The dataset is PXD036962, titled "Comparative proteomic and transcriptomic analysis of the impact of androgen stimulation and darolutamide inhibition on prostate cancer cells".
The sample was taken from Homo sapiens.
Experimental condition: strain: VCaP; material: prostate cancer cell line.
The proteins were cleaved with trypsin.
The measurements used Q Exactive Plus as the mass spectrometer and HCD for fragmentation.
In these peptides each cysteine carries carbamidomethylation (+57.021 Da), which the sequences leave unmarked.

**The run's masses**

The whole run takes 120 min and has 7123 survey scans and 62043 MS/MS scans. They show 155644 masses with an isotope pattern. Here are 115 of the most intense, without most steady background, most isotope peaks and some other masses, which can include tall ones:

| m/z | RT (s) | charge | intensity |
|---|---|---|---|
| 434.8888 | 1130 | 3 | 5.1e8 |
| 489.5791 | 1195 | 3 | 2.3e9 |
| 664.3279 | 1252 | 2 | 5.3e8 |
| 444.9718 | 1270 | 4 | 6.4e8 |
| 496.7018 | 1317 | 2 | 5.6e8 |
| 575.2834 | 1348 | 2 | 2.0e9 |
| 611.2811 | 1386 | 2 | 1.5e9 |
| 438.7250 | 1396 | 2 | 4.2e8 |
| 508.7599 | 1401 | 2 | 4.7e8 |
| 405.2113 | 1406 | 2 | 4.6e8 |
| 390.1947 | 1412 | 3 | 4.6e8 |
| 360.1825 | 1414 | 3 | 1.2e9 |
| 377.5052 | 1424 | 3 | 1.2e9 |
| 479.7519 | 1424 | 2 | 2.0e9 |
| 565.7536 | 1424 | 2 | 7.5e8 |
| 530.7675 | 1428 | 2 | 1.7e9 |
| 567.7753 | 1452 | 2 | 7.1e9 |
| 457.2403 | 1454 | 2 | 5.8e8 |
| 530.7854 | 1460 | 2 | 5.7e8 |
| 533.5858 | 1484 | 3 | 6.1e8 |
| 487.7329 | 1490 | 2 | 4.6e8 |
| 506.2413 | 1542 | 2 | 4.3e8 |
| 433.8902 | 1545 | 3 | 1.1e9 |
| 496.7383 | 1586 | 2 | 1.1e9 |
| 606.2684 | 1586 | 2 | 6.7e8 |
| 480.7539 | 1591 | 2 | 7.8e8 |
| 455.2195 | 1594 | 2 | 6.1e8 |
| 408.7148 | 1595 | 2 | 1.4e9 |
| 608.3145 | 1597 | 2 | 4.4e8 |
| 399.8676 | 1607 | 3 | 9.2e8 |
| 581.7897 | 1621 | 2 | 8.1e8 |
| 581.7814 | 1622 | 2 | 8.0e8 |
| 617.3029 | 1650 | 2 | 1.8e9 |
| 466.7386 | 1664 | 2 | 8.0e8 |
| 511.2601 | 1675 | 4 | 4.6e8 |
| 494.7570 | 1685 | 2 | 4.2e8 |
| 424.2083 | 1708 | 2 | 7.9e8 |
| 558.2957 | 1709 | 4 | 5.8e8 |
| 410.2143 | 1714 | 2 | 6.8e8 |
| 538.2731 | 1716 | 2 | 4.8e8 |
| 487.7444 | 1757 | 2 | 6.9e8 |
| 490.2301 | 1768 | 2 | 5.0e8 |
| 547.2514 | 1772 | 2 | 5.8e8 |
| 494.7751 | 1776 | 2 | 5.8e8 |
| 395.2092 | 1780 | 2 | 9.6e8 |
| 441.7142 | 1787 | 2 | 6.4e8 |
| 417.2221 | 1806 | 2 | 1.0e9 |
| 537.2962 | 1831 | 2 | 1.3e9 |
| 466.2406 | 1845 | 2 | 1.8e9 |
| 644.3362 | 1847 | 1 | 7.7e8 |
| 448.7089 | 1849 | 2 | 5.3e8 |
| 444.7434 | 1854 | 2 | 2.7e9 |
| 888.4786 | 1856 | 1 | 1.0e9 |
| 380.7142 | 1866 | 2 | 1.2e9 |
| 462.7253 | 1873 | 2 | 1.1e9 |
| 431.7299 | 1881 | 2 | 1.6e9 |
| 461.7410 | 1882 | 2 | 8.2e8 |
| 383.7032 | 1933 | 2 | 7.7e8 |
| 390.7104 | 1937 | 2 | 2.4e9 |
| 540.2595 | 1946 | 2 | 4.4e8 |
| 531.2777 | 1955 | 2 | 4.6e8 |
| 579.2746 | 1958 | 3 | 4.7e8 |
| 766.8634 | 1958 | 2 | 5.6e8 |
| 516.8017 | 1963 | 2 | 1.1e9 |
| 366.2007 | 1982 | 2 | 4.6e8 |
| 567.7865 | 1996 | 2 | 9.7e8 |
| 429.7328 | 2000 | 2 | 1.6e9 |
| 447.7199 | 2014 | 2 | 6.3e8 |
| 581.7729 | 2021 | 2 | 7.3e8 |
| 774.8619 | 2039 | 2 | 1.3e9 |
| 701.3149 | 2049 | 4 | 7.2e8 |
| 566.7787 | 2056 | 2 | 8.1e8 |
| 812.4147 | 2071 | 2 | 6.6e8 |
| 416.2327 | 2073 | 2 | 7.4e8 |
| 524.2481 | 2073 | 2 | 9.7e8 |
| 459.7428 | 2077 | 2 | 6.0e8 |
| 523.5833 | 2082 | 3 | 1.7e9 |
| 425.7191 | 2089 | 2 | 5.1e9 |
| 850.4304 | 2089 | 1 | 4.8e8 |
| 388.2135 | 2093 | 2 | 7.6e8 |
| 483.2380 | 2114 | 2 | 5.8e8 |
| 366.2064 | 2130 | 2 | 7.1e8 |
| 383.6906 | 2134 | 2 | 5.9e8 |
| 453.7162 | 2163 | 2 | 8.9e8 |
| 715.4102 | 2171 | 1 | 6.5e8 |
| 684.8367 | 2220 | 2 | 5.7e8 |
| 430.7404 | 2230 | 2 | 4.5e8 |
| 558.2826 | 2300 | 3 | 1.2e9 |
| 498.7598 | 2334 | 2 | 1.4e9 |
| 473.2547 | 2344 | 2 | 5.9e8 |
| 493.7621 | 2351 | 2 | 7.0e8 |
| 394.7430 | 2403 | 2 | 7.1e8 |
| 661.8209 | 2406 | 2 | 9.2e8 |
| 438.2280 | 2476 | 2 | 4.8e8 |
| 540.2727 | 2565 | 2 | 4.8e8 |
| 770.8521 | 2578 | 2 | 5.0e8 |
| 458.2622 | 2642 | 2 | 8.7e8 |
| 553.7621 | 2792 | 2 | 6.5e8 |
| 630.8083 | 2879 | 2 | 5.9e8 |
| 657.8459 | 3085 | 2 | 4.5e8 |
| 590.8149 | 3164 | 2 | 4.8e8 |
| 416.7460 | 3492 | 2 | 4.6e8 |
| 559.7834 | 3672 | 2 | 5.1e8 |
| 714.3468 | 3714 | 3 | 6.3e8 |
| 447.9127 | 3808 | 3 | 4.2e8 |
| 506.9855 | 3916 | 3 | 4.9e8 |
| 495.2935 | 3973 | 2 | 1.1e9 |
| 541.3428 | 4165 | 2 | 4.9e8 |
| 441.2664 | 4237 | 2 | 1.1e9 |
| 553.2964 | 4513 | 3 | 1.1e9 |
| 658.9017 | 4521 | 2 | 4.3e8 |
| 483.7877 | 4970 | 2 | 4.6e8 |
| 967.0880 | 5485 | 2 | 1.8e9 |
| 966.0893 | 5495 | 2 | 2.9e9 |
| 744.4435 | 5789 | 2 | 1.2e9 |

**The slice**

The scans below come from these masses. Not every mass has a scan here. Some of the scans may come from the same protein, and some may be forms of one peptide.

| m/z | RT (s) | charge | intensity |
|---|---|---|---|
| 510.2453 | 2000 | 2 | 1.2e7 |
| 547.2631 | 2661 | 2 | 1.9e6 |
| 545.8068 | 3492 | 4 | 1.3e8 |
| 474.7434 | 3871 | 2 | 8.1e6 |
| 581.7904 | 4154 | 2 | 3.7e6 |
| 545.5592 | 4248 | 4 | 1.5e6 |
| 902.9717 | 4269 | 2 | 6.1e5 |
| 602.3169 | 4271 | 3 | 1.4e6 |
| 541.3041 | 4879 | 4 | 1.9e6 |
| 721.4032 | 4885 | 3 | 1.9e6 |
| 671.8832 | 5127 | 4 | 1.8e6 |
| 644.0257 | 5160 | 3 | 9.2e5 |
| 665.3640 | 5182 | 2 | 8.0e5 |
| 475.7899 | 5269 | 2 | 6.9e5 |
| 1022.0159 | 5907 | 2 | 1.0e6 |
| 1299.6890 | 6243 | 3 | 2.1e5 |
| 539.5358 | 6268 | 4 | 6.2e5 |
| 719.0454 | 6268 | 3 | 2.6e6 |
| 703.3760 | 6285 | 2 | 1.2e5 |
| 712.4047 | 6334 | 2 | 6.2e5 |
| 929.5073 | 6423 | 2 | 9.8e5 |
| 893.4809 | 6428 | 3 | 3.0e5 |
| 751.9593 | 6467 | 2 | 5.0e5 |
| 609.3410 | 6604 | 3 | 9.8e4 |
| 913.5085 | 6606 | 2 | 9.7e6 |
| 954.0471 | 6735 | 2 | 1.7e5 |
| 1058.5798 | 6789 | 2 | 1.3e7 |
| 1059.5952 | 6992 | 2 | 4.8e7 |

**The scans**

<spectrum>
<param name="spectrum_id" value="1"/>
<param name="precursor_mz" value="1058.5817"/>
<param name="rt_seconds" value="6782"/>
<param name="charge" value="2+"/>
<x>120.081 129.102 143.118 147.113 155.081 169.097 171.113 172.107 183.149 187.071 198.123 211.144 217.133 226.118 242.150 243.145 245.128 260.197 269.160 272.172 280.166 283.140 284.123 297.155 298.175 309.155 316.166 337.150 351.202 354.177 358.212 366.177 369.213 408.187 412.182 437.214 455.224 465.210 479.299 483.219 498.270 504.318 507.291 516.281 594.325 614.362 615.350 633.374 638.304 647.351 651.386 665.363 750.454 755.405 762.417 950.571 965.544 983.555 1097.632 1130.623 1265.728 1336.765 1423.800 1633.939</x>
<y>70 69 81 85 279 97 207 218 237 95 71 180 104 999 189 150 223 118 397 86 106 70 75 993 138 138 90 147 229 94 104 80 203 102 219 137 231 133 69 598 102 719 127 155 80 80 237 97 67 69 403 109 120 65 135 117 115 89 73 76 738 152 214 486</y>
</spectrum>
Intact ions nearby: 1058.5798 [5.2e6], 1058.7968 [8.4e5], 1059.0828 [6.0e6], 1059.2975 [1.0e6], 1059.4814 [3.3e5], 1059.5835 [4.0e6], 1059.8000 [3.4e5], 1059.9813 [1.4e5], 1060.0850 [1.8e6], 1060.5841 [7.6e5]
Matched peaks: 147.11 y1, 260.20 y2, 504.32 y4, 651.39 y5, 750.45 y6, 950.57 y8, 1097.63 y9, 1265.73 y11, 1336.77 y12, 1423.80 y13, 1633.94 y15, 965.54 y19^2+, 187.07 b2, 284.12 b3, 412.18 b5, 483.22 b6, 129.10 y1-H2O, 465.21 b6-H2O, 455.22 a6, 226.12 internal-PGA, 280.17 internal-PLS-H2O, 297.16 internal-PGAA, 298.18 internal-PLS, 316.17 internal-PAF, 358.21 internal-PFL, 369.21 internal-APLS, 507.29 internal-PGAAPL, 516.28 internal-PAFSL, 615.35 internal-PAFSLV, 120.08 imm(F)
Candidates:
1. GEPGAAPLSAPAFSLVFPFLK 99%

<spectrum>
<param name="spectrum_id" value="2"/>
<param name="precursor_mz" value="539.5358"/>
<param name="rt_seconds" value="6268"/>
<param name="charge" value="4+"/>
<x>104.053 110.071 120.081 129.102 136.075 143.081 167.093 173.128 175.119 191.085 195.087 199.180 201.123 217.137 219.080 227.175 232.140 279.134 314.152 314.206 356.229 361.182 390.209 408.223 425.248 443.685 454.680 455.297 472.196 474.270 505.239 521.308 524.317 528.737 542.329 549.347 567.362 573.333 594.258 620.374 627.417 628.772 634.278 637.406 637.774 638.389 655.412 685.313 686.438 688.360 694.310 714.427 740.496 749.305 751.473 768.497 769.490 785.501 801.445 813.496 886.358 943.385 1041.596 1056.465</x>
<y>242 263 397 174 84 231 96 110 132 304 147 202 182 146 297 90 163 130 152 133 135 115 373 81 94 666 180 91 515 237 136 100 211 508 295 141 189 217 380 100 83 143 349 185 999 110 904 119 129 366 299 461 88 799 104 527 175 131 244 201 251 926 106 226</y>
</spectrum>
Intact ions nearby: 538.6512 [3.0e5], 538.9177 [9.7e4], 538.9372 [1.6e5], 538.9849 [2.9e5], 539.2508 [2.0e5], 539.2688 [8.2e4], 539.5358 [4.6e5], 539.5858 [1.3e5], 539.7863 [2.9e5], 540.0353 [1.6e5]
Matched peaks: 175.12 y1, 390.21 y3, 505.24 y4, 634.28 y5, 749.31 y6, 886.36 y7, 443.69 y7^2+, 943.39 y8, 472.20 y8^2+, 1056.47 y9, 528.74 y9^2+, 594.26 y10^2+, 637.77 y11^2+, 694.31 y12^2+, 356.23 b3, 455.30 b4, 542.33 b5, 655.41 b6, 768.50 b7, 628.77 y11-H2O^2+, 685.31 y12-H2O^2+, 524.32 b5-H2O, 637.41 b6-H2O, 638.39 b6-NH3, 751.47 b7-NH3, 627.42 a6, 740.50 a7, 167.09 internal-GH-CO, 173.13 internal-SL-CO, 191.09 internal-SM-CO, 195.09 internal-GH, 199.18 internal-LL-CO, 201.12 internal-SL, 219.08 internal-SM, 227.18 internal-LL, 314.21 internal-SLL, 104.05 imm(M), 110.07 imm(H)
Candidates:
1. KNIVSLLLSMLGHDEDNTR 99%
Probably mixed in: RLPLSFVLDVLEGR, charge 3, m/z 538.65; its peaks: 232.14 y2, 361.18 y3, 474.27 y4, 567.36 b5, 573.33 y5, 688.36 y6, 714.43 b6, 801.45 y7, 813.50 b7

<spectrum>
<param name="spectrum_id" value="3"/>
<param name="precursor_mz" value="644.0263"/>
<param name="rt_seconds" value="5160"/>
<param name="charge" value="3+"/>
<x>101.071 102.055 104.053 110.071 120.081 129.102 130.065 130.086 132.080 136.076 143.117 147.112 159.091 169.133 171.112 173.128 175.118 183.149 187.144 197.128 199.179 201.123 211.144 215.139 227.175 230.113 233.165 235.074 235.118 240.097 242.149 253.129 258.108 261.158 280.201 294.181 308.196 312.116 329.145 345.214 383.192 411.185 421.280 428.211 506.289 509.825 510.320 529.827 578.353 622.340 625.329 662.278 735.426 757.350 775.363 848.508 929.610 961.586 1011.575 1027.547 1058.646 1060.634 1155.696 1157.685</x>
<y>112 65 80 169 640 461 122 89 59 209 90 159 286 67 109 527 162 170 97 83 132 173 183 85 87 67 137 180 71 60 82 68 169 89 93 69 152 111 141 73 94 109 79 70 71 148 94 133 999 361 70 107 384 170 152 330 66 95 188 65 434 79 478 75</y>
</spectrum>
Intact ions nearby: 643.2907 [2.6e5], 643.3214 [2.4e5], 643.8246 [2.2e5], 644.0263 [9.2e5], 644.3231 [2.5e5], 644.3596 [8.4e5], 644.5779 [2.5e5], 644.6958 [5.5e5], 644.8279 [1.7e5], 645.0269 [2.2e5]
Matched peaks: 253.13 y2, 622.34 y5, 735.43 y6, 848.51 y7, 961.59 y8, 1058.65 y9, 529.83 y9^2+, 1155.70 y10, 578.35 y10^2+, 258.11 b2, 329.15 b3, 428.21 b4, 662.28 b6, 775.36 b7, 235.12 y2-H2O, 240.10 b2-H2O, 312.12 b3-NH3, 411.19 b4-NH3, 757.35 b7-H2O, 101.07 a1, 230.11 a2, 143.12 internal-AV-CO, 171.11 internal-AV, 183.15 internal-IP-CO, 199.18 internal-LL-CO, 211.14 internal-IP, 227.18 internal-LL, 235.07 internal-SM(ox), 308.20 internal-IPP, 421.28 internal-IPPL, 102.06 imm(E), 104.05 imm(M), 110.07 imm(H)
Candidates:
1. QEAVSM(ox)IPPLLLNVRPH 99%

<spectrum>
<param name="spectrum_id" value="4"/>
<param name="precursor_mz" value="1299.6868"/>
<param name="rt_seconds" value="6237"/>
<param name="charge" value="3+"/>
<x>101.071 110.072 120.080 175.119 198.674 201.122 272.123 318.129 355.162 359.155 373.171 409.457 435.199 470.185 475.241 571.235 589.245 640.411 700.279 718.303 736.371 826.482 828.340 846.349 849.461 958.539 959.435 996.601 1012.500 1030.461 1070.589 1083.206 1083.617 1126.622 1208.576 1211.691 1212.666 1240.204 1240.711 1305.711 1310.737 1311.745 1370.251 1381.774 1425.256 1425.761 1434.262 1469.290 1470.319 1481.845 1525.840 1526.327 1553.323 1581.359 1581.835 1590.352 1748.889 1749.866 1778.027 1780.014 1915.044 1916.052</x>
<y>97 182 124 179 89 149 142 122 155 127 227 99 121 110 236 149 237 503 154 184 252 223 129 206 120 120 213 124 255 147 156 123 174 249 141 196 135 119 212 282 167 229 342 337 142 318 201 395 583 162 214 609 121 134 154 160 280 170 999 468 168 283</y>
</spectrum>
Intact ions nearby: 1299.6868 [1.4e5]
Matched peaks: 175.12 y1, 640.41 y6, 826.48 y7, 996.60 y9, 1083.62 y10, 1212.67 y11, 1311.75 y12, 1481.85 y14, 1916.05 y18, 958.54 y18^2+, 1070.59 y20^2+, 1240.20 y23^2+, 1305.71 y24^2+, 1370.25 y25^2+, 1434.26 y26^2+, 1526.33 y28^2+, 1590.35 y29^2+, 272.12 b3, 373.17 b4, 589.25 b6, 718.30 b7, 846.35 b8, 959.44 b9, 1030.46 b10, 1208.58 b22^2+, 1425.26 y26-H2O^2+, 1425.76 y26-NH3^2+, 1581.36 y29-H2O^2+, 1581.84 y29-NH3^2+, 355.16 b4-H2O, 470.19 b5-H2O, 571.24 b6-H2O, 700.28 b7-H2O, 828.34 b8-H2O, 201.12 internal-VT, 318.13 internal-TDT, 359.16 internal-TEQ, 475.24 internal-ISHH, 101.07 imm(Q), 110.07 imm(H), 1240.71 y23^2+ isotope
Candidates:
1. GDVTDTEQLAQEMLIISHHPSLVAVQ(deam)SGLWPALLAR 60%
2. GDVTDTEQLAQEMLIISHHPSLVAVQSGLWPALLAR via the M+1 peak 15%

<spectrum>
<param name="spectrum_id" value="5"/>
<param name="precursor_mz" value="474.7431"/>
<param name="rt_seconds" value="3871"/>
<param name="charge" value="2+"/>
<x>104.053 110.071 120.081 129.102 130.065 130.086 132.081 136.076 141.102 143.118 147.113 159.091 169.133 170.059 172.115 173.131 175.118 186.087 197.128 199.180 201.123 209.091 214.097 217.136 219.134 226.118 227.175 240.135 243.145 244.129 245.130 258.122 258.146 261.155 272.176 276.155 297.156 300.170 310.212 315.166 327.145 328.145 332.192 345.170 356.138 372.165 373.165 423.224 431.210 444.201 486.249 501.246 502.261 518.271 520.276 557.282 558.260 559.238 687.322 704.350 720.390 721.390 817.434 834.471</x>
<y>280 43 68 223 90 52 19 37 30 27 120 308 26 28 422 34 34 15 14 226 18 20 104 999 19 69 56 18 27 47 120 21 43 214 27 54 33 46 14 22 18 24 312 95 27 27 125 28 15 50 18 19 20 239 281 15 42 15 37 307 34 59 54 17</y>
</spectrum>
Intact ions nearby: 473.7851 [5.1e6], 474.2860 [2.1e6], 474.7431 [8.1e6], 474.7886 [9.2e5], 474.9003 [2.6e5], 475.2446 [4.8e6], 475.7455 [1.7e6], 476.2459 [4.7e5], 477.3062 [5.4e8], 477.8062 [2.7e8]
Matched peaks: 147.11 y1, 261.16 y2, 332.19 y3, 518.27 y4, 704.35 y5, 817.43 y6, 245.13 b2, 431.21 b3, 129.10 y1-H2O, 130.09 y1-NH3, 243.15 y2-H2O, 244.13 y2-NH3, 315.17 y3-NH3, 501.25 y4-NH3, 687.32 y5-NH3, 217.14 a2, 186.09 internal-AN, 258.12 internal-WA, 272.18 internal-IW-CO, 300.17 internal-IW, 345.17 internal-WW-CO, 372.17 internal-WAN, 373.17 internal-WW, 444.20 internal-WWA, 486.25 internal-IWW, 557.28 internal-IWWA, 104.05 imm(M), 159.09 imm(W)
Candidates:
1. MIWWANK 99%

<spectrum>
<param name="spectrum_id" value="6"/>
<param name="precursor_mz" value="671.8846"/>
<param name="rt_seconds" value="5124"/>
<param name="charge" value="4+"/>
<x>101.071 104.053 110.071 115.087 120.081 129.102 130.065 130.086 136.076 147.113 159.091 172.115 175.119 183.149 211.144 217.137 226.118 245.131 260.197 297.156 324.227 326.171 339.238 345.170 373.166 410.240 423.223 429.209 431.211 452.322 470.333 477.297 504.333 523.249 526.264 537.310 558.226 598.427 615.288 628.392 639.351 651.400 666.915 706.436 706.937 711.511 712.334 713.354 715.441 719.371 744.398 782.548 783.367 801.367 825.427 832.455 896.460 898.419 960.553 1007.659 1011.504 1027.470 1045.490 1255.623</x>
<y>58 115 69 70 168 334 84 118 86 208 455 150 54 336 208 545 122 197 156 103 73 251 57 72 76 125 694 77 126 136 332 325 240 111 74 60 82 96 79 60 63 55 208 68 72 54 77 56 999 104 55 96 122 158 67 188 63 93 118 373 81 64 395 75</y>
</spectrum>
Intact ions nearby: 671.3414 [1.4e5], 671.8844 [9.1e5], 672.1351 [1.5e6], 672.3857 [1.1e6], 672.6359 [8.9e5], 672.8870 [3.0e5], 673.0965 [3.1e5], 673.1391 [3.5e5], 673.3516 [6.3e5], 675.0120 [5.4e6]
Against scan 5, the neutral mass is about 1736.04 Da heavier. Recurring here: that scan's b2, b3 and y1.
Matched peaks: 147.11 y1, 260.20 y2, 470.33 y4, 598.43 y5, 711.51 y6, 782.55 y7, 1007.66 y9, 504.33 y9^2+, 666.92 y12^2+, 715.44 y13^2+, 477.30 y13^3+, 245.13 b2, 431.21 b3, 1045.49 b8, 523.25 b8^2+, 1255.62 b10, 129.10 y1-H2O, 130.09 y1-NH3, 452.32 y4-H2O, 706.44 y13-H2O^2+, 217.14 a2, 183.15 internal-PL-CO, 211.14 internal-PL, 226.12 internal-PQ, 297.16 internal-PQA, 324.23 internal-PIL, 326.17 internal-DPL, 339.24 internal-IKP, 345.17 internal-WW-CO, 373.17 internal-WW, 410.24 internal-PQAI, 423.22 internal-DPLP, 429.21 internal-ANKD, 101.07 imm(Q), 104.05 imm(M), 159.09 imm(W), 706.94 y13-H2O^2+ isotope
Candidates:
1. MIWWANKDPLPPLDPQAIKPILK 99%

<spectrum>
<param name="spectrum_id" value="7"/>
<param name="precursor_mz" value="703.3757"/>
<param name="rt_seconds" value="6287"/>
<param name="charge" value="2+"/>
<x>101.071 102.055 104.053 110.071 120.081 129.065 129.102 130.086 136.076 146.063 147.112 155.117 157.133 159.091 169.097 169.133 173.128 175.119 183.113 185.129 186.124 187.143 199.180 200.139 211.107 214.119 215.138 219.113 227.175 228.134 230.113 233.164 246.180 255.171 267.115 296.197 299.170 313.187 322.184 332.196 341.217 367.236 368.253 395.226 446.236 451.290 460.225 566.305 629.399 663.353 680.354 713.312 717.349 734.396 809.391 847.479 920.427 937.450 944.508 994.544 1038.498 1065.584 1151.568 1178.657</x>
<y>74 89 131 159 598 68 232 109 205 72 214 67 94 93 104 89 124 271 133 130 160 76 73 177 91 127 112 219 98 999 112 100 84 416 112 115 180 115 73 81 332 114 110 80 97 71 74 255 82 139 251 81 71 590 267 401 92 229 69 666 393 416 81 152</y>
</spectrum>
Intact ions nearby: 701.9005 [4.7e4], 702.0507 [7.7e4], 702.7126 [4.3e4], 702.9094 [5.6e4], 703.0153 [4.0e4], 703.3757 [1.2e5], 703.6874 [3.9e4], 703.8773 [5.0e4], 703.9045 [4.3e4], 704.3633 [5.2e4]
Matched peaks: 175.12 y1, 322.18 y2, 566.31 y4, 680.35 y5, 809.39 y6, 937.45 y7, 1038.50 y8, 1151.57 y9, 255.17 b2, 368.25 b3, 920.43 y7-NH3, 460.23 y7-H2O^2+, 451.29 b4-H2O, 227.18 a2, 101.07 imm(Q), 102.06 imm(E), 120.08 imm(F)
Candidates:
1. (fo)-ILLTQENPFFR 80%

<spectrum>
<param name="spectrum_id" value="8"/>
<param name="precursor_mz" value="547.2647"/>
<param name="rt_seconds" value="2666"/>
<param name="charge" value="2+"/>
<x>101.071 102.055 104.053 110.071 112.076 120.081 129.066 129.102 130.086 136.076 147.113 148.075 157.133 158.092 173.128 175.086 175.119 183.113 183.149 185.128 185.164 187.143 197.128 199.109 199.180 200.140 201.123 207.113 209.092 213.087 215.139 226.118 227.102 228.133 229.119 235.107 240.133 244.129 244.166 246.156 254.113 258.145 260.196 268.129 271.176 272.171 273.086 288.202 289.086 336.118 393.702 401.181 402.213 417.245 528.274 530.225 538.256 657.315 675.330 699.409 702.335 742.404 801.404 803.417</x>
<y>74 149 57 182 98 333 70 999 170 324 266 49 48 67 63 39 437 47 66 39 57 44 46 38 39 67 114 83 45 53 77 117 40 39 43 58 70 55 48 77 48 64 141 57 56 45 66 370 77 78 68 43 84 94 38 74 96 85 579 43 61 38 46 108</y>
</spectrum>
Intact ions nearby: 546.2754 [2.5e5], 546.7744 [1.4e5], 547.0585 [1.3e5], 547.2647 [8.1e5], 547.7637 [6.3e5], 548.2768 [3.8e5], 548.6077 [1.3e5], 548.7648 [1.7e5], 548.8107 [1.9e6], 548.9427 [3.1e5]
Matched peaks: 175.12 y1, 288.20 y2, 417.25 y3, 675.33 y5, 803.42 y6, 402.21 y6^2+, 158.09 y1-NH3, 271.18 y2-NH3, 528.27 y4-H2O, 657.32 y5-H2O, 393.70 y6-NH3^2+, 273.09 b2-H2O, 401.18 b3-H2O, 530.23 b4-H2O, 148.08 a1, 538.26 parent-H2O^2+, 102.06 imm(E), 120.08 imm(F)
Candidates:
1. (fo)-FDKEEEIR 85%

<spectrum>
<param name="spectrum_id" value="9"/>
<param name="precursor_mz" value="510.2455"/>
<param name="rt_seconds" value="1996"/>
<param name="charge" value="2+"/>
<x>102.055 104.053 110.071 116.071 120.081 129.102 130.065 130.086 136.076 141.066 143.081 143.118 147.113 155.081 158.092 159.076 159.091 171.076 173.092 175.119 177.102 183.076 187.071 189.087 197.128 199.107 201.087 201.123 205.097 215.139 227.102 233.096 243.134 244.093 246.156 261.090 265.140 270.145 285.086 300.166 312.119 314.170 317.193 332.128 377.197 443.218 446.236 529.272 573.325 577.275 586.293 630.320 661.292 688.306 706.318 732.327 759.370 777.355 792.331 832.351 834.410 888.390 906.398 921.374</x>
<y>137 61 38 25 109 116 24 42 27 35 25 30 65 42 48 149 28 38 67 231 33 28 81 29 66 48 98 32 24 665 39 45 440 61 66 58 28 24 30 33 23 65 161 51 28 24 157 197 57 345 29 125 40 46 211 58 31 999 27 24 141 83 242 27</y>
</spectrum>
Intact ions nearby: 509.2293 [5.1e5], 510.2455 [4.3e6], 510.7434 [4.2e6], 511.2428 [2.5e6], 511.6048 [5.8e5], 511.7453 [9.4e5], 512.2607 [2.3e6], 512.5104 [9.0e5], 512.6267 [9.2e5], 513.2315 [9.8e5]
Matched peaks: 175.12 y1, 246.16 y2, 317.19 y3, 446.24 y4, 577.28 y5, 706.32 y6, 777.36 y7, 906.40 y8, 243.13 b2, 314.17 b3, 443.22 b4, 158.09 y1-NH3, 300.17 y3-NH3, 688.31 y6-H2O, 888.39 y8-H2O, 215.14 a2, 143.08 internal-AA, 173.09 internal-EA-CO, 183.08 internal-EA-H2O, 201.09 internal-EA, 233.10 internal-EM-CO, 261.09 internal-EM, 332.13 internal-AEM, 102.06 imm(E), 104.05 imm(M)
Candidates:
1. LEAEMEAAR 99%

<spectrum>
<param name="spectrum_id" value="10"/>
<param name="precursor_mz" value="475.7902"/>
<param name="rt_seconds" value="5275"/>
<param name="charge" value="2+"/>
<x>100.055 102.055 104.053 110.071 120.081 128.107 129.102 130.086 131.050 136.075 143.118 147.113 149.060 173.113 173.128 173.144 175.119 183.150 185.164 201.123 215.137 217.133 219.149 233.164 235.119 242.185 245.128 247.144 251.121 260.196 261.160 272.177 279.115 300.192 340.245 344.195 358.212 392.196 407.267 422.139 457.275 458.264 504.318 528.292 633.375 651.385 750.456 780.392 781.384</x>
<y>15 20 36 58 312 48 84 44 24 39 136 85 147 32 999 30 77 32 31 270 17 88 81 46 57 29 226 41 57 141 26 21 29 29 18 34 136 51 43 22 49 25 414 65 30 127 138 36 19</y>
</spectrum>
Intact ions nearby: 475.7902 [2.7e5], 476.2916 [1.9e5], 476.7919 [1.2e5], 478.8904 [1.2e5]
Compared with scan 1, this peptide measures about 1165.58 Da lighter. Shared peaks include scan 1's y1, y2, y4, y5 and y6.
Matched peaks: 147.11 y1, 260.20 y2, 407.27 y3, 504.32 y4, 651.39 y5, 750.46 y6, 201.12 b2, 300.19 b3, 129.10 y1-H2O, 130.09 y1-NH3, 242.19 y2-H2O, 173.13 a2, 217.13 internal-FP-CO, 219.15 internal-VF-CO, 233.16 internal-FL-CO, 245.13 internal-FP, 247.14 internal-VF, 261.16 internal-FL, 344.20 internal-VFP, 358.21 internal-PFL, 392.20 internal-FPF, 120.08 imm(F)
Candidates:
1. SLVFPFLK 99%

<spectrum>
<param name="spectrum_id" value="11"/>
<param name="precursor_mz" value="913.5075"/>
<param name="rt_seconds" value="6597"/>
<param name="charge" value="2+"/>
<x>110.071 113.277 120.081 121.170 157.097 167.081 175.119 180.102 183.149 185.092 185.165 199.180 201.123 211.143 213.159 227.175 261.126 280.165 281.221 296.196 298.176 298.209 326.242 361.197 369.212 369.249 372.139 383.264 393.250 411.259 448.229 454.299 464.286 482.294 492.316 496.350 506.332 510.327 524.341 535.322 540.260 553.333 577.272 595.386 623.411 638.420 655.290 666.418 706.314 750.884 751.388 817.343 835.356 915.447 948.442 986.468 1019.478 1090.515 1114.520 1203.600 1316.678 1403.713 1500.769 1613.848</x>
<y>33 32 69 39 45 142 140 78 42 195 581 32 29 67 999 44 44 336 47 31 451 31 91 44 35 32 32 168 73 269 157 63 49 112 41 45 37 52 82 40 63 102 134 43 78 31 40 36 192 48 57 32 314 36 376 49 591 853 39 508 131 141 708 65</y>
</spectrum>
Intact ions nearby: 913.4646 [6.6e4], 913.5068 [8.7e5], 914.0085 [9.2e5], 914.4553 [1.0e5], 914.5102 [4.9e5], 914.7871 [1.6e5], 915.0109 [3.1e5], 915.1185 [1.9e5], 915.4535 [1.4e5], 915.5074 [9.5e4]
Matched peaks: 175.12 y1, 361.20 y2, 448.23 y3, 577.27 y4, 706.31 y5, 835.36 y6, 948.44 y7, 1019.48 y8, 1090.52 y9, 1203.60 y10, 1316.68 y11, 1403.71 y12, 1500.77 y13, 750.88 y13^2+, 1613.85 y14, 213.16 b2, 326.24 b3, 510.33 b5, 623.41 b6, 817.34 y6-H2O, 492.32 b5-H2O, 185.17 a2, 157.10 internal-PS-CO, 167.08 internal-PS-H2O, 183.15 internal-LP-CO, 185.09 internal-PS, 199.18 internal-LL-CO, 201.12 internal-SL, 211.14 internal-LP, 227.18 internal-LL, 280.17 internal-LPS-H2O, 298.18 internal-LPS, 369.25 internal-LLAA, 411.26 internal-LPSL, 482.29 internal-PSLLA, 553.33 internal-PSLLAA, 751.39 y13^2+ isotope
Candidates:
1. LVLPSLLAALEEESWR 99%

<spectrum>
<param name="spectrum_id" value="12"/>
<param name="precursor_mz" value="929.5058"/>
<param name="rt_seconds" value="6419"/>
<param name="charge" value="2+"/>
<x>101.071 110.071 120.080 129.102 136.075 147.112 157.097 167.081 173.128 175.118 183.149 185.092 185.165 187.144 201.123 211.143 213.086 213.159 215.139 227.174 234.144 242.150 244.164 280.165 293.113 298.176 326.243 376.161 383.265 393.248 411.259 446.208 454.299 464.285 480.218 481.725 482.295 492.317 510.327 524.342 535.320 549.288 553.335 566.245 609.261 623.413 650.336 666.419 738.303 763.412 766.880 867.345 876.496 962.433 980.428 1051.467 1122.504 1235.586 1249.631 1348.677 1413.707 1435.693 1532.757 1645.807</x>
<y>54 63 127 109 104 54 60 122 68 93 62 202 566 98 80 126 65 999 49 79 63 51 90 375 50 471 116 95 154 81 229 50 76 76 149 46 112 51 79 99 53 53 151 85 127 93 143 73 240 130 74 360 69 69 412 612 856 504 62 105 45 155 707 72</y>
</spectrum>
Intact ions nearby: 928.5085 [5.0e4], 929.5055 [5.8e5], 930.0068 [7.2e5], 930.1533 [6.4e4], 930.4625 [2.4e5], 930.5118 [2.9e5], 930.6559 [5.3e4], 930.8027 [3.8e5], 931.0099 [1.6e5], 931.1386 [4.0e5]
Against scan 11, the neutral mass is about 32.00 Da heavier. Recurring here: scan 11's b2, b3, b5, b6 and y1. Moved by the same mass: that scan's y3 to 480.22, y4 to 609.26, y5 to 738.30, y6 to 867.35, y7 to 980.43.
Matched peaks: 175.12 y1, 480.22 y3, 609.26 y4, 738.30 y5, 867.35 y6, 980.43 y7, 1051.47 y8, 1122.50 y9, 1235.59 y10, 1348.68 y11, 1435.69 y12, 1532.76 y13, 766.88 y13^2+, 213.16 b2, 326.24 b3, 510.33 b5, 623.41 b6, 376.16 y2-NH3, 492.32 b5-H2O, 185.17 a2, 157.10 internal-PS-CO, 167.08 internal-PS-H2O, 173.13 internal-SL-CO, 183.15 internal-LP-CO, 185.09 internal-PS, 201.12 internal-SL, 211.14 internal-LP, 227.17 internal-LL, 280.17 internal-LPS-H2O, 298.18 internal-LPS, 411.26 internal-LPSL, 482.30 internal-PSLLA, 553.34 internal-PSLLAA
Candidates:
1. LVLPSLLAALEEESW(diox)R 90%

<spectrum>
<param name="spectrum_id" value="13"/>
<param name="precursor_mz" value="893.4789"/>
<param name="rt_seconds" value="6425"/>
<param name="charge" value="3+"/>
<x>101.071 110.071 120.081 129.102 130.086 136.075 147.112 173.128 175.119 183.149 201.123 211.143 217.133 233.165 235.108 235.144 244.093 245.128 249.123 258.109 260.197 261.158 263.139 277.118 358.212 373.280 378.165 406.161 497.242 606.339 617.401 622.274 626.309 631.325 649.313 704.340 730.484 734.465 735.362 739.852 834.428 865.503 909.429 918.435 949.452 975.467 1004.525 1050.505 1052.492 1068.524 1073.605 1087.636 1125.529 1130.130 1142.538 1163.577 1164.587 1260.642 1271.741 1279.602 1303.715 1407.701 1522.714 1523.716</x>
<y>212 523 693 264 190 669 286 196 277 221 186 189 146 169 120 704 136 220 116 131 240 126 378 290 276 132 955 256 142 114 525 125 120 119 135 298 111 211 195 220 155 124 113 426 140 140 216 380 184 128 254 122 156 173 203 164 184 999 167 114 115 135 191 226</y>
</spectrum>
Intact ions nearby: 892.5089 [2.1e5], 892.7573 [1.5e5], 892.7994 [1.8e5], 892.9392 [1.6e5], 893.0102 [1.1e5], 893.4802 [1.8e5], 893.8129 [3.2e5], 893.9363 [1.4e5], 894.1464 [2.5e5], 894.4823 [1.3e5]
Matched peaks: 147.11 y1, 260.20 y2, 373.28 y3, 617.40 y5, 730.48 y6, 1087.64 y9, 277.12 b2, 406.16 b3, 1142.54 b10, 1279.60 b11, 704.34 b12^2+, 739.85 b13^2+, 918.44 b16^2+, 129.10 y1-H2O, 130.09 y1-NH3, 1125.53 b10-NH3, 909.43 b16-H2O^2+, 249.12 a2, 378.17 a3, 358.21 internal-LPF, 101.07 imm(Q), 110.07 imm(H), 120.08 imm(F)
Candidates:
1. (fo)-TFEQLHSTIGHQALEDILPFLLK 40%
2. TFEQLHS(fo)TIGHQALEDILPFLLK 5%
3. TFEQLHST(fo)IGHQALEDILPFLLK 5%
4. T(fo)FEQLHSTIGHQALEDILPFLLK 5%

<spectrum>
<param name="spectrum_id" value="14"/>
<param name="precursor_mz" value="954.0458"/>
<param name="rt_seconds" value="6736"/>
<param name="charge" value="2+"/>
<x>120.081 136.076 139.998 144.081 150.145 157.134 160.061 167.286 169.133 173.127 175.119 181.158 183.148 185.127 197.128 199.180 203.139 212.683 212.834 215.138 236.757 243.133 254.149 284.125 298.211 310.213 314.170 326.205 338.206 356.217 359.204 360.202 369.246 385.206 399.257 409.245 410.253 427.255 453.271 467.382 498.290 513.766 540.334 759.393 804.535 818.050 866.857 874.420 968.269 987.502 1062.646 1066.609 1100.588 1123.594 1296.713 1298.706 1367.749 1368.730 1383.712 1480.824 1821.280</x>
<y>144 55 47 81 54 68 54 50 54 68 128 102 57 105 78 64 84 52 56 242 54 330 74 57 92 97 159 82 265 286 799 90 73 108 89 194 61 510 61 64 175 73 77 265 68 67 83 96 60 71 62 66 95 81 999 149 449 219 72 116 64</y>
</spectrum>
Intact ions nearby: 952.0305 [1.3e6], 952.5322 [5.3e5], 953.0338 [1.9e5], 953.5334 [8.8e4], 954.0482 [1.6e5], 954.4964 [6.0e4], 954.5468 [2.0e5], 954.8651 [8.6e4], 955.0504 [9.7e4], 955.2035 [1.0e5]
Matched peaks: 175.12 y1, 359.20 y3, 759.39 y7, 874.42 y8, 987.50 y9, 1100.59 y10, 1296.71 y12, 1367.75 y13, 1480.82 y14, 243.13 b2, 356.22 b3, 427.26 b4, 540.33 b5, 338.21 b3-H2O, 409.25 b4-H2O, 215.14 a2, 399.26 a4, 157.13 internal-LA-CO, 169.13 internal-PV-CO, 185.13 internal-LA, 197.13 internal-PV, 298.21 internal-ILA, 310.21 internal-PVL, 369.25 internal-LAIA
Candidates:
1. EILAIAPVLLDALTDPSR 99%

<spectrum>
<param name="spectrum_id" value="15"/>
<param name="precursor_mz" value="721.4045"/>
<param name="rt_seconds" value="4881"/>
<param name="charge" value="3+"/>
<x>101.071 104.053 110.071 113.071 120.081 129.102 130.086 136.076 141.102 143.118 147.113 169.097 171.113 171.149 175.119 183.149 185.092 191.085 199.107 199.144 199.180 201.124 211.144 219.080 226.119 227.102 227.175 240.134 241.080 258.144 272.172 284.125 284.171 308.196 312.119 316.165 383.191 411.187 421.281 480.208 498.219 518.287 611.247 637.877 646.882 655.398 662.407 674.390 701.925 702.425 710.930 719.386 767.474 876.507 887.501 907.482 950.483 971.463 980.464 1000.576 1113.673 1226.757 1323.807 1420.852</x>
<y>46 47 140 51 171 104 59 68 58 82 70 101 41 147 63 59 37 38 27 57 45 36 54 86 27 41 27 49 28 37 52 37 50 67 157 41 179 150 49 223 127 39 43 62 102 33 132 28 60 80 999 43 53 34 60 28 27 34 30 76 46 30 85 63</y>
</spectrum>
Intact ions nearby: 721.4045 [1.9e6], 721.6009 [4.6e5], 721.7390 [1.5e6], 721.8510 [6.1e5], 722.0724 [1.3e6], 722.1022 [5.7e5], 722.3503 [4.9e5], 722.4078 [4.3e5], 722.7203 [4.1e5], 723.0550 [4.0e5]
Matched peaks: 147.11 y1, 284.17 y2, 518.29 y4, 674.39 y5, 887.50 y7, 1000.58 y8, 1113.67 y9, 1226.76 y10, 1323.81 y11, 662.41 y11^2+, 1420.85 y12, 710.93 y12^2+, 767.47 y13^2+, 876.51 y15^2+, 241.08 b2, 312.12 b3, 411.19 b4, 498.22 b5, 129.10 y1-H2O, 130.09 y1-NH3, 702.43 y12-NH3^2+, 480.21 b5-H2O, 611.25 b6-H2O, 284.13 a3, 383.19 a4, 143.12 internal-AV-CO, 171.11 internal-AV, 183.15 internal-IP-CO, 191.09 internal-SM-CO, 199.18 internal-LL-CO, 211.14 internal-IP, 219.08 internal-SM, 227.18 internal-LL, 240.13 internal-AVS-H2O, 258.14 internal-AVS, 308.20 internal-IPP, 421.28 internal-IPPL, 101.07 imm(Q), 104.05 imm(M), 110.07 imm(H)
Candidates:
1. (pyro)-QEAVSMIPPLLLNVRPHHK 99%

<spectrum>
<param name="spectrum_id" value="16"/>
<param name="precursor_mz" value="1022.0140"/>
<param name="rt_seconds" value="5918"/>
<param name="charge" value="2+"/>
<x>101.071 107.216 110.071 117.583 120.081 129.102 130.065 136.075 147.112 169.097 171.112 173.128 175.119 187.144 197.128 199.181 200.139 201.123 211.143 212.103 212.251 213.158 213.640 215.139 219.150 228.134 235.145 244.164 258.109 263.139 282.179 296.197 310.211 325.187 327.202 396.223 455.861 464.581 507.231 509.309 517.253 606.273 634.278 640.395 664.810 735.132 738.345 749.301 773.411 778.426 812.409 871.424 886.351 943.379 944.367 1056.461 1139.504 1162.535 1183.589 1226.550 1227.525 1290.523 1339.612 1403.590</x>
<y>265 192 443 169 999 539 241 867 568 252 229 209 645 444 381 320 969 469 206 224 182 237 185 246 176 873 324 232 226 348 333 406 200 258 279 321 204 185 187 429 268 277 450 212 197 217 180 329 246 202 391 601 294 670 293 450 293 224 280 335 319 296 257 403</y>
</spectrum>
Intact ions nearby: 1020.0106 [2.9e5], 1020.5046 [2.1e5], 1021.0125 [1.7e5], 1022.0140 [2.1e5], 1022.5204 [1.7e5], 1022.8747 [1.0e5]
Relative to scan 2, this peptide measures about 112.10 Da lighter. Recurring here: scan 2's y1, y5, y6, y7, y8 and y9.
Matched peaks: 175.12 y1, 634.28 y5, 749.30 y6, 886.35 y7, 943.38 y8, 1056.46 y9, 1290.52 y11, 1403.59 y12, 228.13 b2, 327.20 b3, 640.40 b6, 1139.50 y10-CH4SO, 1339.61 y12-CH4SO, 396.22 b4-H2O, 509.31 b5-H2O, 200.14 a2, 110.07 imm(H)
Candidates:
1. NIVSLLLSM(ox)LGHDEDNTR 99%

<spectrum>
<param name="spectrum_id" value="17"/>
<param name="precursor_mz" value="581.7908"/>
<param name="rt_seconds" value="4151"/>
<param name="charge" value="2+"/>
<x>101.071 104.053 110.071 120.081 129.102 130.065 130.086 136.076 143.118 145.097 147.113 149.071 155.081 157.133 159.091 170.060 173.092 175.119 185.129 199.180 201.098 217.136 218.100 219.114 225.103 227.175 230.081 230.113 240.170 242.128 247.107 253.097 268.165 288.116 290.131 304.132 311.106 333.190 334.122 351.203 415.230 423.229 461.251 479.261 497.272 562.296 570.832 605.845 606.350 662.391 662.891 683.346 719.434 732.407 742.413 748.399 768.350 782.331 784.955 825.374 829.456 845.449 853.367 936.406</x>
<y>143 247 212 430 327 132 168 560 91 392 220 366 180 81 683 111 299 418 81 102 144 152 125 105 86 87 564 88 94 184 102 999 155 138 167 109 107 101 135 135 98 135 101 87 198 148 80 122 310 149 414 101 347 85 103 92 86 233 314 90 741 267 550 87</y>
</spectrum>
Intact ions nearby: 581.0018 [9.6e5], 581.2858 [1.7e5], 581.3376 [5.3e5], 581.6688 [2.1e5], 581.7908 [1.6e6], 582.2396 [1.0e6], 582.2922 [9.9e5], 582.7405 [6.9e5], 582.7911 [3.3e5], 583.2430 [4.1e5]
Matched peaks: 147.11 y1, 333.19 y2, 461.25 y3, 562.30 y4, 732.41 y6, 829.46 y7, 415.23 y7^2+, 334.12 b2, 129.10 y1-H2O, 130.09 y1-NH3, 101.07 imm(Q), 104.05 imm(M), 159.09 imm(W)
Candidates:
1. WM(ox)PGITQWK 99%

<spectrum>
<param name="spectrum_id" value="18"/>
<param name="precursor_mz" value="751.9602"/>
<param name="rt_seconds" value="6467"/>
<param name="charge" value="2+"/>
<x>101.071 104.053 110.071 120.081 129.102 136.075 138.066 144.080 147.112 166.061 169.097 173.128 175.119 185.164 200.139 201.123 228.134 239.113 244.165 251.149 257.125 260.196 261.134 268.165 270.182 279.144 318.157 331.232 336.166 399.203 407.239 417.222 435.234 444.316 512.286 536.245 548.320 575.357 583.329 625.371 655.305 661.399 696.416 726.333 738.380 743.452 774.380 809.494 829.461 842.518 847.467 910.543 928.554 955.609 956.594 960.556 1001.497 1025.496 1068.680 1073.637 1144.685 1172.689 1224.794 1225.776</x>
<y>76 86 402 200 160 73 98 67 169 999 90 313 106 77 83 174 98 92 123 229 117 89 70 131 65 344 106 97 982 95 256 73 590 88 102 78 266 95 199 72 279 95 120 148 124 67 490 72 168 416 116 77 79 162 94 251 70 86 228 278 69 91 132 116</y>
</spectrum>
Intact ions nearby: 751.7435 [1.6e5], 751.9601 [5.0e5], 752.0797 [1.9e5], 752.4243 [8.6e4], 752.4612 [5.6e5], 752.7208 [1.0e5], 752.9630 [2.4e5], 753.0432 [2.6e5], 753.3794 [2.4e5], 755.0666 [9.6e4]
Matched peaks: 147.11 y1, 260.20 y2, 331.23 y3, 444.32 y4, 575.36 y5, 842.52 y8, 955.61 y9, 1068.68 y10, 166.06 b1, 279.14 b2, 336.17 b3, 435.23 b4, 548.32 b5, 661.40 b6, 928.55 b9, 1172.69 b11, 129.10 y1-H2O, 261.13 b2-H2O, 318.16 b3-H2O, 417.22 b4-H2O, 910.54 b9-H2O, 138.07 a1, 251.15 a2, 407.24 a4, 1144.69 a11, 743.45 parent-NH3^2+, 169.10 internal-PA, 268.17 internal-PAV, 270.18 internal-LGV, 399.20 internal-PAVM, 512.29 internal-PAVML, 583.33 internal-PAVMLA, 104.05 imm(M), 110.07 imm(H)
Candidates:
1. (fo)-HLGVILPAVMLALK 90%

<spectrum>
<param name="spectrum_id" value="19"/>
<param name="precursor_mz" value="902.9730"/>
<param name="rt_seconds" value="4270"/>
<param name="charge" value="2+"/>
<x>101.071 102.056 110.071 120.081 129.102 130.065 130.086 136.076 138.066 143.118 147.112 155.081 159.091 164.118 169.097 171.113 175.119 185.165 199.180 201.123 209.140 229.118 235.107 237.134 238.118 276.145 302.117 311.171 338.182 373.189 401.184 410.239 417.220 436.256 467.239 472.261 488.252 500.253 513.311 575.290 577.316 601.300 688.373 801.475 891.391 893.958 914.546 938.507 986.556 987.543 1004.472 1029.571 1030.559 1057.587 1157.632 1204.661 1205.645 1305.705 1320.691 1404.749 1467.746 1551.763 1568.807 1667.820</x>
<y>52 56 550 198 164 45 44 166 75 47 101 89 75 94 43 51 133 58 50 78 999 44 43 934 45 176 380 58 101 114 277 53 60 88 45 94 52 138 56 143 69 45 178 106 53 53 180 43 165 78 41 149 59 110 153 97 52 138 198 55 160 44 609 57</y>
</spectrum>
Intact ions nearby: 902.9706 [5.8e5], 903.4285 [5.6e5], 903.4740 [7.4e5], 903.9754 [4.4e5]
Matched peaks: 175.12 y1, 417.22 y4, 488.25 y5, 575.29 y6, 688.37 y7, 914.55 y9, 1029.57 y10, 1157.63 y11, 1320.69 y12, 1467.75 y13, 1568.81 y14, 237.13 b2, 338.18 b3, 891.39 b7, 467.24 b4-H2O, 209.14 a2, 893.96 parent-H2O^2+, 201.12 internal-VT, 229.12 internal-DL, 101.07 imm(Q), 110.07 imm(H), 120.08 imm(F), 136.08 imm(Y)
Candidates:
1. HVTFYQDLILSAGQGR 99%

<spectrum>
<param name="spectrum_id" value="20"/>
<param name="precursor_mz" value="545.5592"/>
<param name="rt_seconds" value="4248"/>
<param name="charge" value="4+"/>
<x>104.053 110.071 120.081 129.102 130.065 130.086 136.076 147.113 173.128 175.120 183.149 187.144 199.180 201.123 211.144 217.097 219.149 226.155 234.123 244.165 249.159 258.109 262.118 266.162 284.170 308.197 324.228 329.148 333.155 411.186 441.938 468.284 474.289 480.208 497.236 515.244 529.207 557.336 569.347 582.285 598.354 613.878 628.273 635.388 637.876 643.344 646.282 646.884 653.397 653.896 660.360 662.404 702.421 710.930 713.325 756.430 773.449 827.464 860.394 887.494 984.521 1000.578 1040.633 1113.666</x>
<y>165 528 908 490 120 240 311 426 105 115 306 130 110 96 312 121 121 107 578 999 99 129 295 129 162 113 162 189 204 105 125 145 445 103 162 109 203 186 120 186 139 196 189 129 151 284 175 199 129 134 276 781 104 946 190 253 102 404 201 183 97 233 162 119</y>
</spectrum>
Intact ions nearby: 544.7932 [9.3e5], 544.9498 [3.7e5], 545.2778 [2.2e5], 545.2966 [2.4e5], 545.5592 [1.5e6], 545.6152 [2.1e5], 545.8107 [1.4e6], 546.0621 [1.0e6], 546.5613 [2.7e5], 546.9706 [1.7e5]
Against scan 15, this peptide measures about 17.02 Da heavier. Recurring here: scan 15's y1, y2, y7, y8, y9, y11^2+ and y12^2+. Moved by the same mass: scan 15's b5 to 515.24.
Matched peaks: 147.11 y1, 284.17 y2, 773.45 y6, 887.49 y7, 1000.58 y8, 1113.67 y9, 557.34 y9^2+, 613.88 y10^2+, 662.40 y11^2+, 441.94 y11^3+, 710.93 y12^2+, 474.29 y12^3+, 258.11 b2, 329.15 b3, 515.24 b5, 646.28 b6, 129.10 y1-H2O, 130.09 y1-NH3, 266.16 y2-H2O, 756.43 y6-NH3, 653.90 y11-NH3^2+, 702.42 y12-NH3^2+, 411.19 b4-NH3, 497.24 b5-H2O, 628.27 b6-H2O, 183.15 internal-IP-CO, 211.14 internal-IP, 308.20 internal-IPP, 324.23 internal-PLL, 104.05 imm(M), 110.07 imm(H)
Candidates:
1. QEAVSMIPPLLLNVRPHHK 99%

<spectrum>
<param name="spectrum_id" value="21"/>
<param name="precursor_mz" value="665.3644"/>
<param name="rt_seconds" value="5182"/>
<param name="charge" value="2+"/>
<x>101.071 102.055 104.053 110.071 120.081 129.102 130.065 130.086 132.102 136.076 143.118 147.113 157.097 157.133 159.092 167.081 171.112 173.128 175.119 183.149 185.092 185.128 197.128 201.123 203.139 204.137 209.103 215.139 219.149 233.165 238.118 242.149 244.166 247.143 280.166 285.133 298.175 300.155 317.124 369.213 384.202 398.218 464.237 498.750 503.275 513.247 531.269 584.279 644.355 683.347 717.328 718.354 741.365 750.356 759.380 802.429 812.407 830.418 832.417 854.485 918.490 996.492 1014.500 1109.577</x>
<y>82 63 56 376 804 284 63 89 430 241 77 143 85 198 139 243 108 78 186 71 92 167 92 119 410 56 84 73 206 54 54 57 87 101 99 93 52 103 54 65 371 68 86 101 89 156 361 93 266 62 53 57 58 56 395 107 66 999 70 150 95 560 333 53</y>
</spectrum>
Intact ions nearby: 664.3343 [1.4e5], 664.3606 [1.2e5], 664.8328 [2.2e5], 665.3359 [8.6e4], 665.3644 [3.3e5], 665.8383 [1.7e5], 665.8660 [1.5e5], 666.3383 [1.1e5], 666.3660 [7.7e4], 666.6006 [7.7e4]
Matched peaks: 132.10 y1, 203.14 y2, 247.14 b2, 384.20 b3, 531.27 b4, 644.36 b5, 759.38 b6, 830.42 b7, 464.24 b8^2+, 1014.50 b9, 185.13 y2-H2O, 741.37 b6-H2O, 812.41 b7-H2O, 996.49 b9-H2O, 498.75 b9-H2O^2+, 1109.58 b10-H2O, 219.15 a2, 503.28 a4, 157.10 internal-PS-CO, 167.08 internal-PS-H2O, 173.13 internal-SL-CO, 185.09 internal-PS, 201.12 internal-SL, 280.17 internal-PSL-H2O, 285.13 internal-HF, 298.18 internal-PSL, 300.16 internal-IDA, 369.21 internal-APSL, 398.22 internal-HFI, 513.25 internal-HFID, 110.07 imm(H), 120.08 imm(F)
Candidates:
1. FVHFIDAPSLAL 99%

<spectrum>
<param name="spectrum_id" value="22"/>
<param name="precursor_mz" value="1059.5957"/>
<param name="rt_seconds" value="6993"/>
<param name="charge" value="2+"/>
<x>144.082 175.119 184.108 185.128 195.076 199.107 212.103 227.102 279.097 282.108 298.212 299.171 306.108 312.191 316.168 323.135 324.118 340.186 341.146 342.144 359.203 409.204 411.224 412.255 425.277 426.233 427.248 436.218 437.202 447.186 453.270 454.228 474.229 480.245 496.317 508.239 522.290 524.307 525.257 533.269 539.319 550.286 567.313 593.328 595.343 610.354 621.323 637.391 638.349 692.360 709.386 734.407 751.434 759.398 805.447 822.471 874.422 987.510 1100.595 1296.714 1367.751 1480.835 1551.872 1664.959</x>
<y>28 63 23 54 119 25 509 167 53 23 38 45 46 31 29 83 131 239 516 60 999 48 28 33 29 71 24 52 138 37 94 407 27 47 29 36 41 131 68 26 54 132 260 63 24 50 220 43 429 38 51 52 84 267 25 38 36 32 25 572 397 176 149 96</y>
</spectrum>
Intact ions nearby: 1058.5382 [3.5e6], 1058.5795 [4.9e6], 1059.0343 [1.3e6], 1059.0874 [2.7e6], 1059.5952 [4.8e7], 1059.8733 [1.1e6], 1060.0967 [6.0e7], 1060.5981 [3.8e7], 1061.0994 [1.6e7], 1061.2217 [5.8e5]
Relative to scan 14, the neutral mass is about 211.10 Da heavier. The peaks in common include scan 14's y3, y7, y8, y9, y10, y12, y13 and y14. Shifted by that mass: that scan's b2 to 454.23 (b4 here), b3 to 567.31 (b5 here), b4 to 638.35 (b6 here), b5 to 751.43 (b7 here).
Matched peaks: 175.12 y1, 359.20 y3, 474.23 y4, 759.40 y7, 874.42 y8, 987.51 y9, 1100.60 y10, 1296.71 y12, 1367.75 y13, 1480.84 y14, 1551.87 y15, 1664.96 y16, 212.10 b2, 341.15 b3, 454.23 b4, 567.31 b5, 638.35 b6, 751.43 b7, 822.47 b8, 195.08 b2-NH3, 323.14 b3-H2O, 324.12 b3-NH3, 436.22 b4-H2O, 437.20 b4-NH3, 550.29 b5-NH3, 621.32 b6-NH3, 734.41 b7-NH3, 805.45 b8-NH3, 184.11 a2, 426.23 a4, 539.32 a5, 610.35 a6, 185.13 internal-LA, 199.11 internal-PE-CO, 227.10 internal-PE, 298.21 internal-ILA, 340.19 internal-PEI, 453.27 internal-PEIL, 524.31 internal-PEILA, 637.39 internal-PEILAI
Candidates:
1. NPEILAIAPVLLDALTDPSR 99%

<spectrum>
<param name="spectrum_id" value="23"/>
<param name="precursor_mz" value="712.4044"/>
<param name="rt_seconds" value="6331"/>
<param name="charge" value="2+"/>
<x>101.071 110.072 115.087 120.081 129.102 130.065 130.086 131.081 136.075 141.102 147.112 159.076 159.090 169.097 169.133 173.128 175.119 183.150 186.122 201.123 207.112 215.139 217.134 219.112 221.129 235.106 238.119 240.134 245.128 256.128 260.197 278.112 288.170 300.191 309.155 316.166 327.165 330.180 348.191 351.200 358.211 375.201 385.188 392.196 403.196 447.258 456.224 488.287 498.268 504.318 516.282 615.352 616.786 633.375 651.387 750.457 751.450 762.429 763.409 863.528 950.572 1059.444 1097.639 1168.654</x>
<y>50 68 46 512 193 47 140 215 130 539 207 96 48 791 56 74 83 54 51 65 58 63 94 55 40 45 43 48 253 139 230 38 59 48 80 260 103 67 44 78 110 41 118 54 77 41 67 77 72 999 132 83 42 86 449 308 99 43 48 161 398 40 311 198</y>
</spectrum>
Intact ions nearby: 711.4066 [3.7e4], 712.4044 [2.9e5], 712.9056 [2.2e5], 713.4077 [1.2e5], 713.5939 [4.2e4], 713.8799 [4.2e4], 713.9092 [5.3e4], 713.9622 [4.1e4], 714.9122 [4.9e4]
Against scan 10, the neutral mass is about 473.23 Da heavier. Shared peaks include scan 10's y1, y2, y4, y5 and y6.
Matched peaks: 147.11 y1, 260.20 y2, 504.32 y4, 651.39 y5, 750.46 y6, 863.53 y7, 950.57 y8, 1097.64 y9, 633.38 y11^2+, 159.08 b2, 256.13 b3, 327.17 b4, 129.10 y1-H2O, 130.09 y1-NH3, 238.12 b3-H2O, 309.16 b4-H2O, 456.22 b5-H2O, 131.08 a2, 141.10 internal-AP-CO, 169.10 internal-AP, 173.13 internal-SL-CO, 201.12 internal-SL, 207.11 internal-FS-CO, 217.13 internal-FP-CO, 219.11 internal-AF, 235.11 internal-FS, 240.13 internal-APA, 245.13 internal-FP, 300.19 internal-SLV, 316.17 internal-PAF, 330.18 internal-FSL-H2O, 348.19 internal-FSL, 358.21 internal-PFL, 392.20 internal-FPF, 403.20 internal-PAFS, 447.26 internal-FSLV, 516.28 internal-PAFSL, 615.35 internal-PAFSLV, 120.08 imm(F)
Candidates:
1. SAPAFSLVFPFLK 99%

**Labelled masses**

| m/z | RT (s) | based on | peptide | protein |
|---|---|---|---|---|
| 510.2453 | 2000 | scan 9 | LEAEMEAAR | PSPC1 |
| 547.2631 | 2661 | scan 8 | (fo)-FDKEEEIR | GCN1 |
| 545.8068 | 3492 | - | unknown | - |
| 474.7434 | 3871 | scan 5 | MIWWANK | GCN1 |
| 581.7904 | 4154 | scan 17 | WM(ox)PGITQWK | NSUN2 |
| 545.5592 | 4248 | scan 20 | QEAVSMIPPLLLNVRPHHK | NSUN2 |
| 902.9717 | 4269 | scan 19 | HVTFYQDLILSAGQGR | THOC6 |
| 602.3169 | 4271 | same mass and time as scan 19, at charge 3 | HVTFYQDLILSAGQGR | THOC6 |
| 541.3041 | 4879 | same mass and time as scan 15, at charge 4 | (pyro)-QEAVSMIPPLLLNVRPHHK | NSUN2 |
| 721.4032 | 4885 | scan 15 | (pyro)-QEAVSMIPPLLLNVRPHHK | NSUN2 |
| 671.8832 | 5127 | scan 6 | MIWWANKDPLPPLDPQAIKPILK | GCN1 |
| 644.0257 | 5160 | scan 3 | QEAVSM(ox)IPPLLLNVRPH | NSUN2 |
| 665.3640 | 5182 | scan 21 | FVHFIDAPSLAL | GCN1 |
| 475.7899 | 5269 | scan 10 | SLVFPFLK | GCN1 |
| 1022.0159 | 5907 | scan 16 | NIVSLLLSM(ox)LGHDEDNTR | GCN1 |
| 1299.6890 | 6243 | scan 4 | GDVTDTEQLAQEMLIISHHPSLVAVQ(deam)SGLWPALLAR (uncertain) | GCN1, if the peptide is right |
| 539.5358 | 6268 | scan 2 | KNIVSLLLSMLGHDEDNTR | GCN1 |
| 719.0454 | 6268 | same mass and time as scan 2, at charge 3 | KNIVSLLLSMLGHDEDNTR | GCN1 |
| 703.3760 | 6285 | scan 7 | (fo)-ILLTQENPFFR (uncertain) | NSUN2, if the peptide is right |
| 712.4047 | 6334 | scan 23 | SAPAFSLVFPFLK | GCN1 |
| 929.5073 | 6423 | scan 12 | LVLPSLLAALEEESW(diox)R | GCN1 |
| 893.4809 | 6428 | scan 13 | (fo)-TFEQLHSTIGHQALEDILPFLLK (only a guess) | GCN1, if the peptide is right |
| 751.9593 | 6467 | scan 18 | (fo)-HLGVILPAVMLALK | GCN1 |
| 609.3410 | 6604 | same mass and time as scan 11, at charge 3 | LVLPSLLAALEEESWR | GCN1 |
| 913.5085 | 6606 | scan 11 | LVLPSLLAALEEESWR | GCN1 |
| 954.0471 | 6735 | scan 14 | EILAIAPVLLDALTDPSR | GCN1 |
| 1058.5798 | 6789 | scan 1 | GEPGAAPLSAPAFSLVFPFLK | GCN1 |
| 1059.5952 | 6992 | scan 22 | NPEILAIAPVLLDALTDPSR | GCN1 |

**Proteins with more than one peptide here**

- Scans 1, 2, 5, 6, 8, 10, 11, 12, 14, 16, 18, 21, 22 and 23: 13 peptides of Stalled ribosome sensor GCN1 (GCN1, Q92616). These scans cover residues 966-986, 1135-1142, 1497-1512, 1571-1590, 1604-1615, 2108-2121, 2425-2443 and 2573-2595 of its 2671 residues. Scans 4 and 13 may belong here too.
- Scans 3, 15, 17 and 20: 3 peptides of RNA cytosine C(5)-methyltransferase NSUN2 (NSUN2, Q08J23). These scans cover residues 161-179 and 357-365 of its 767 residues. Scan 7 may belong here too.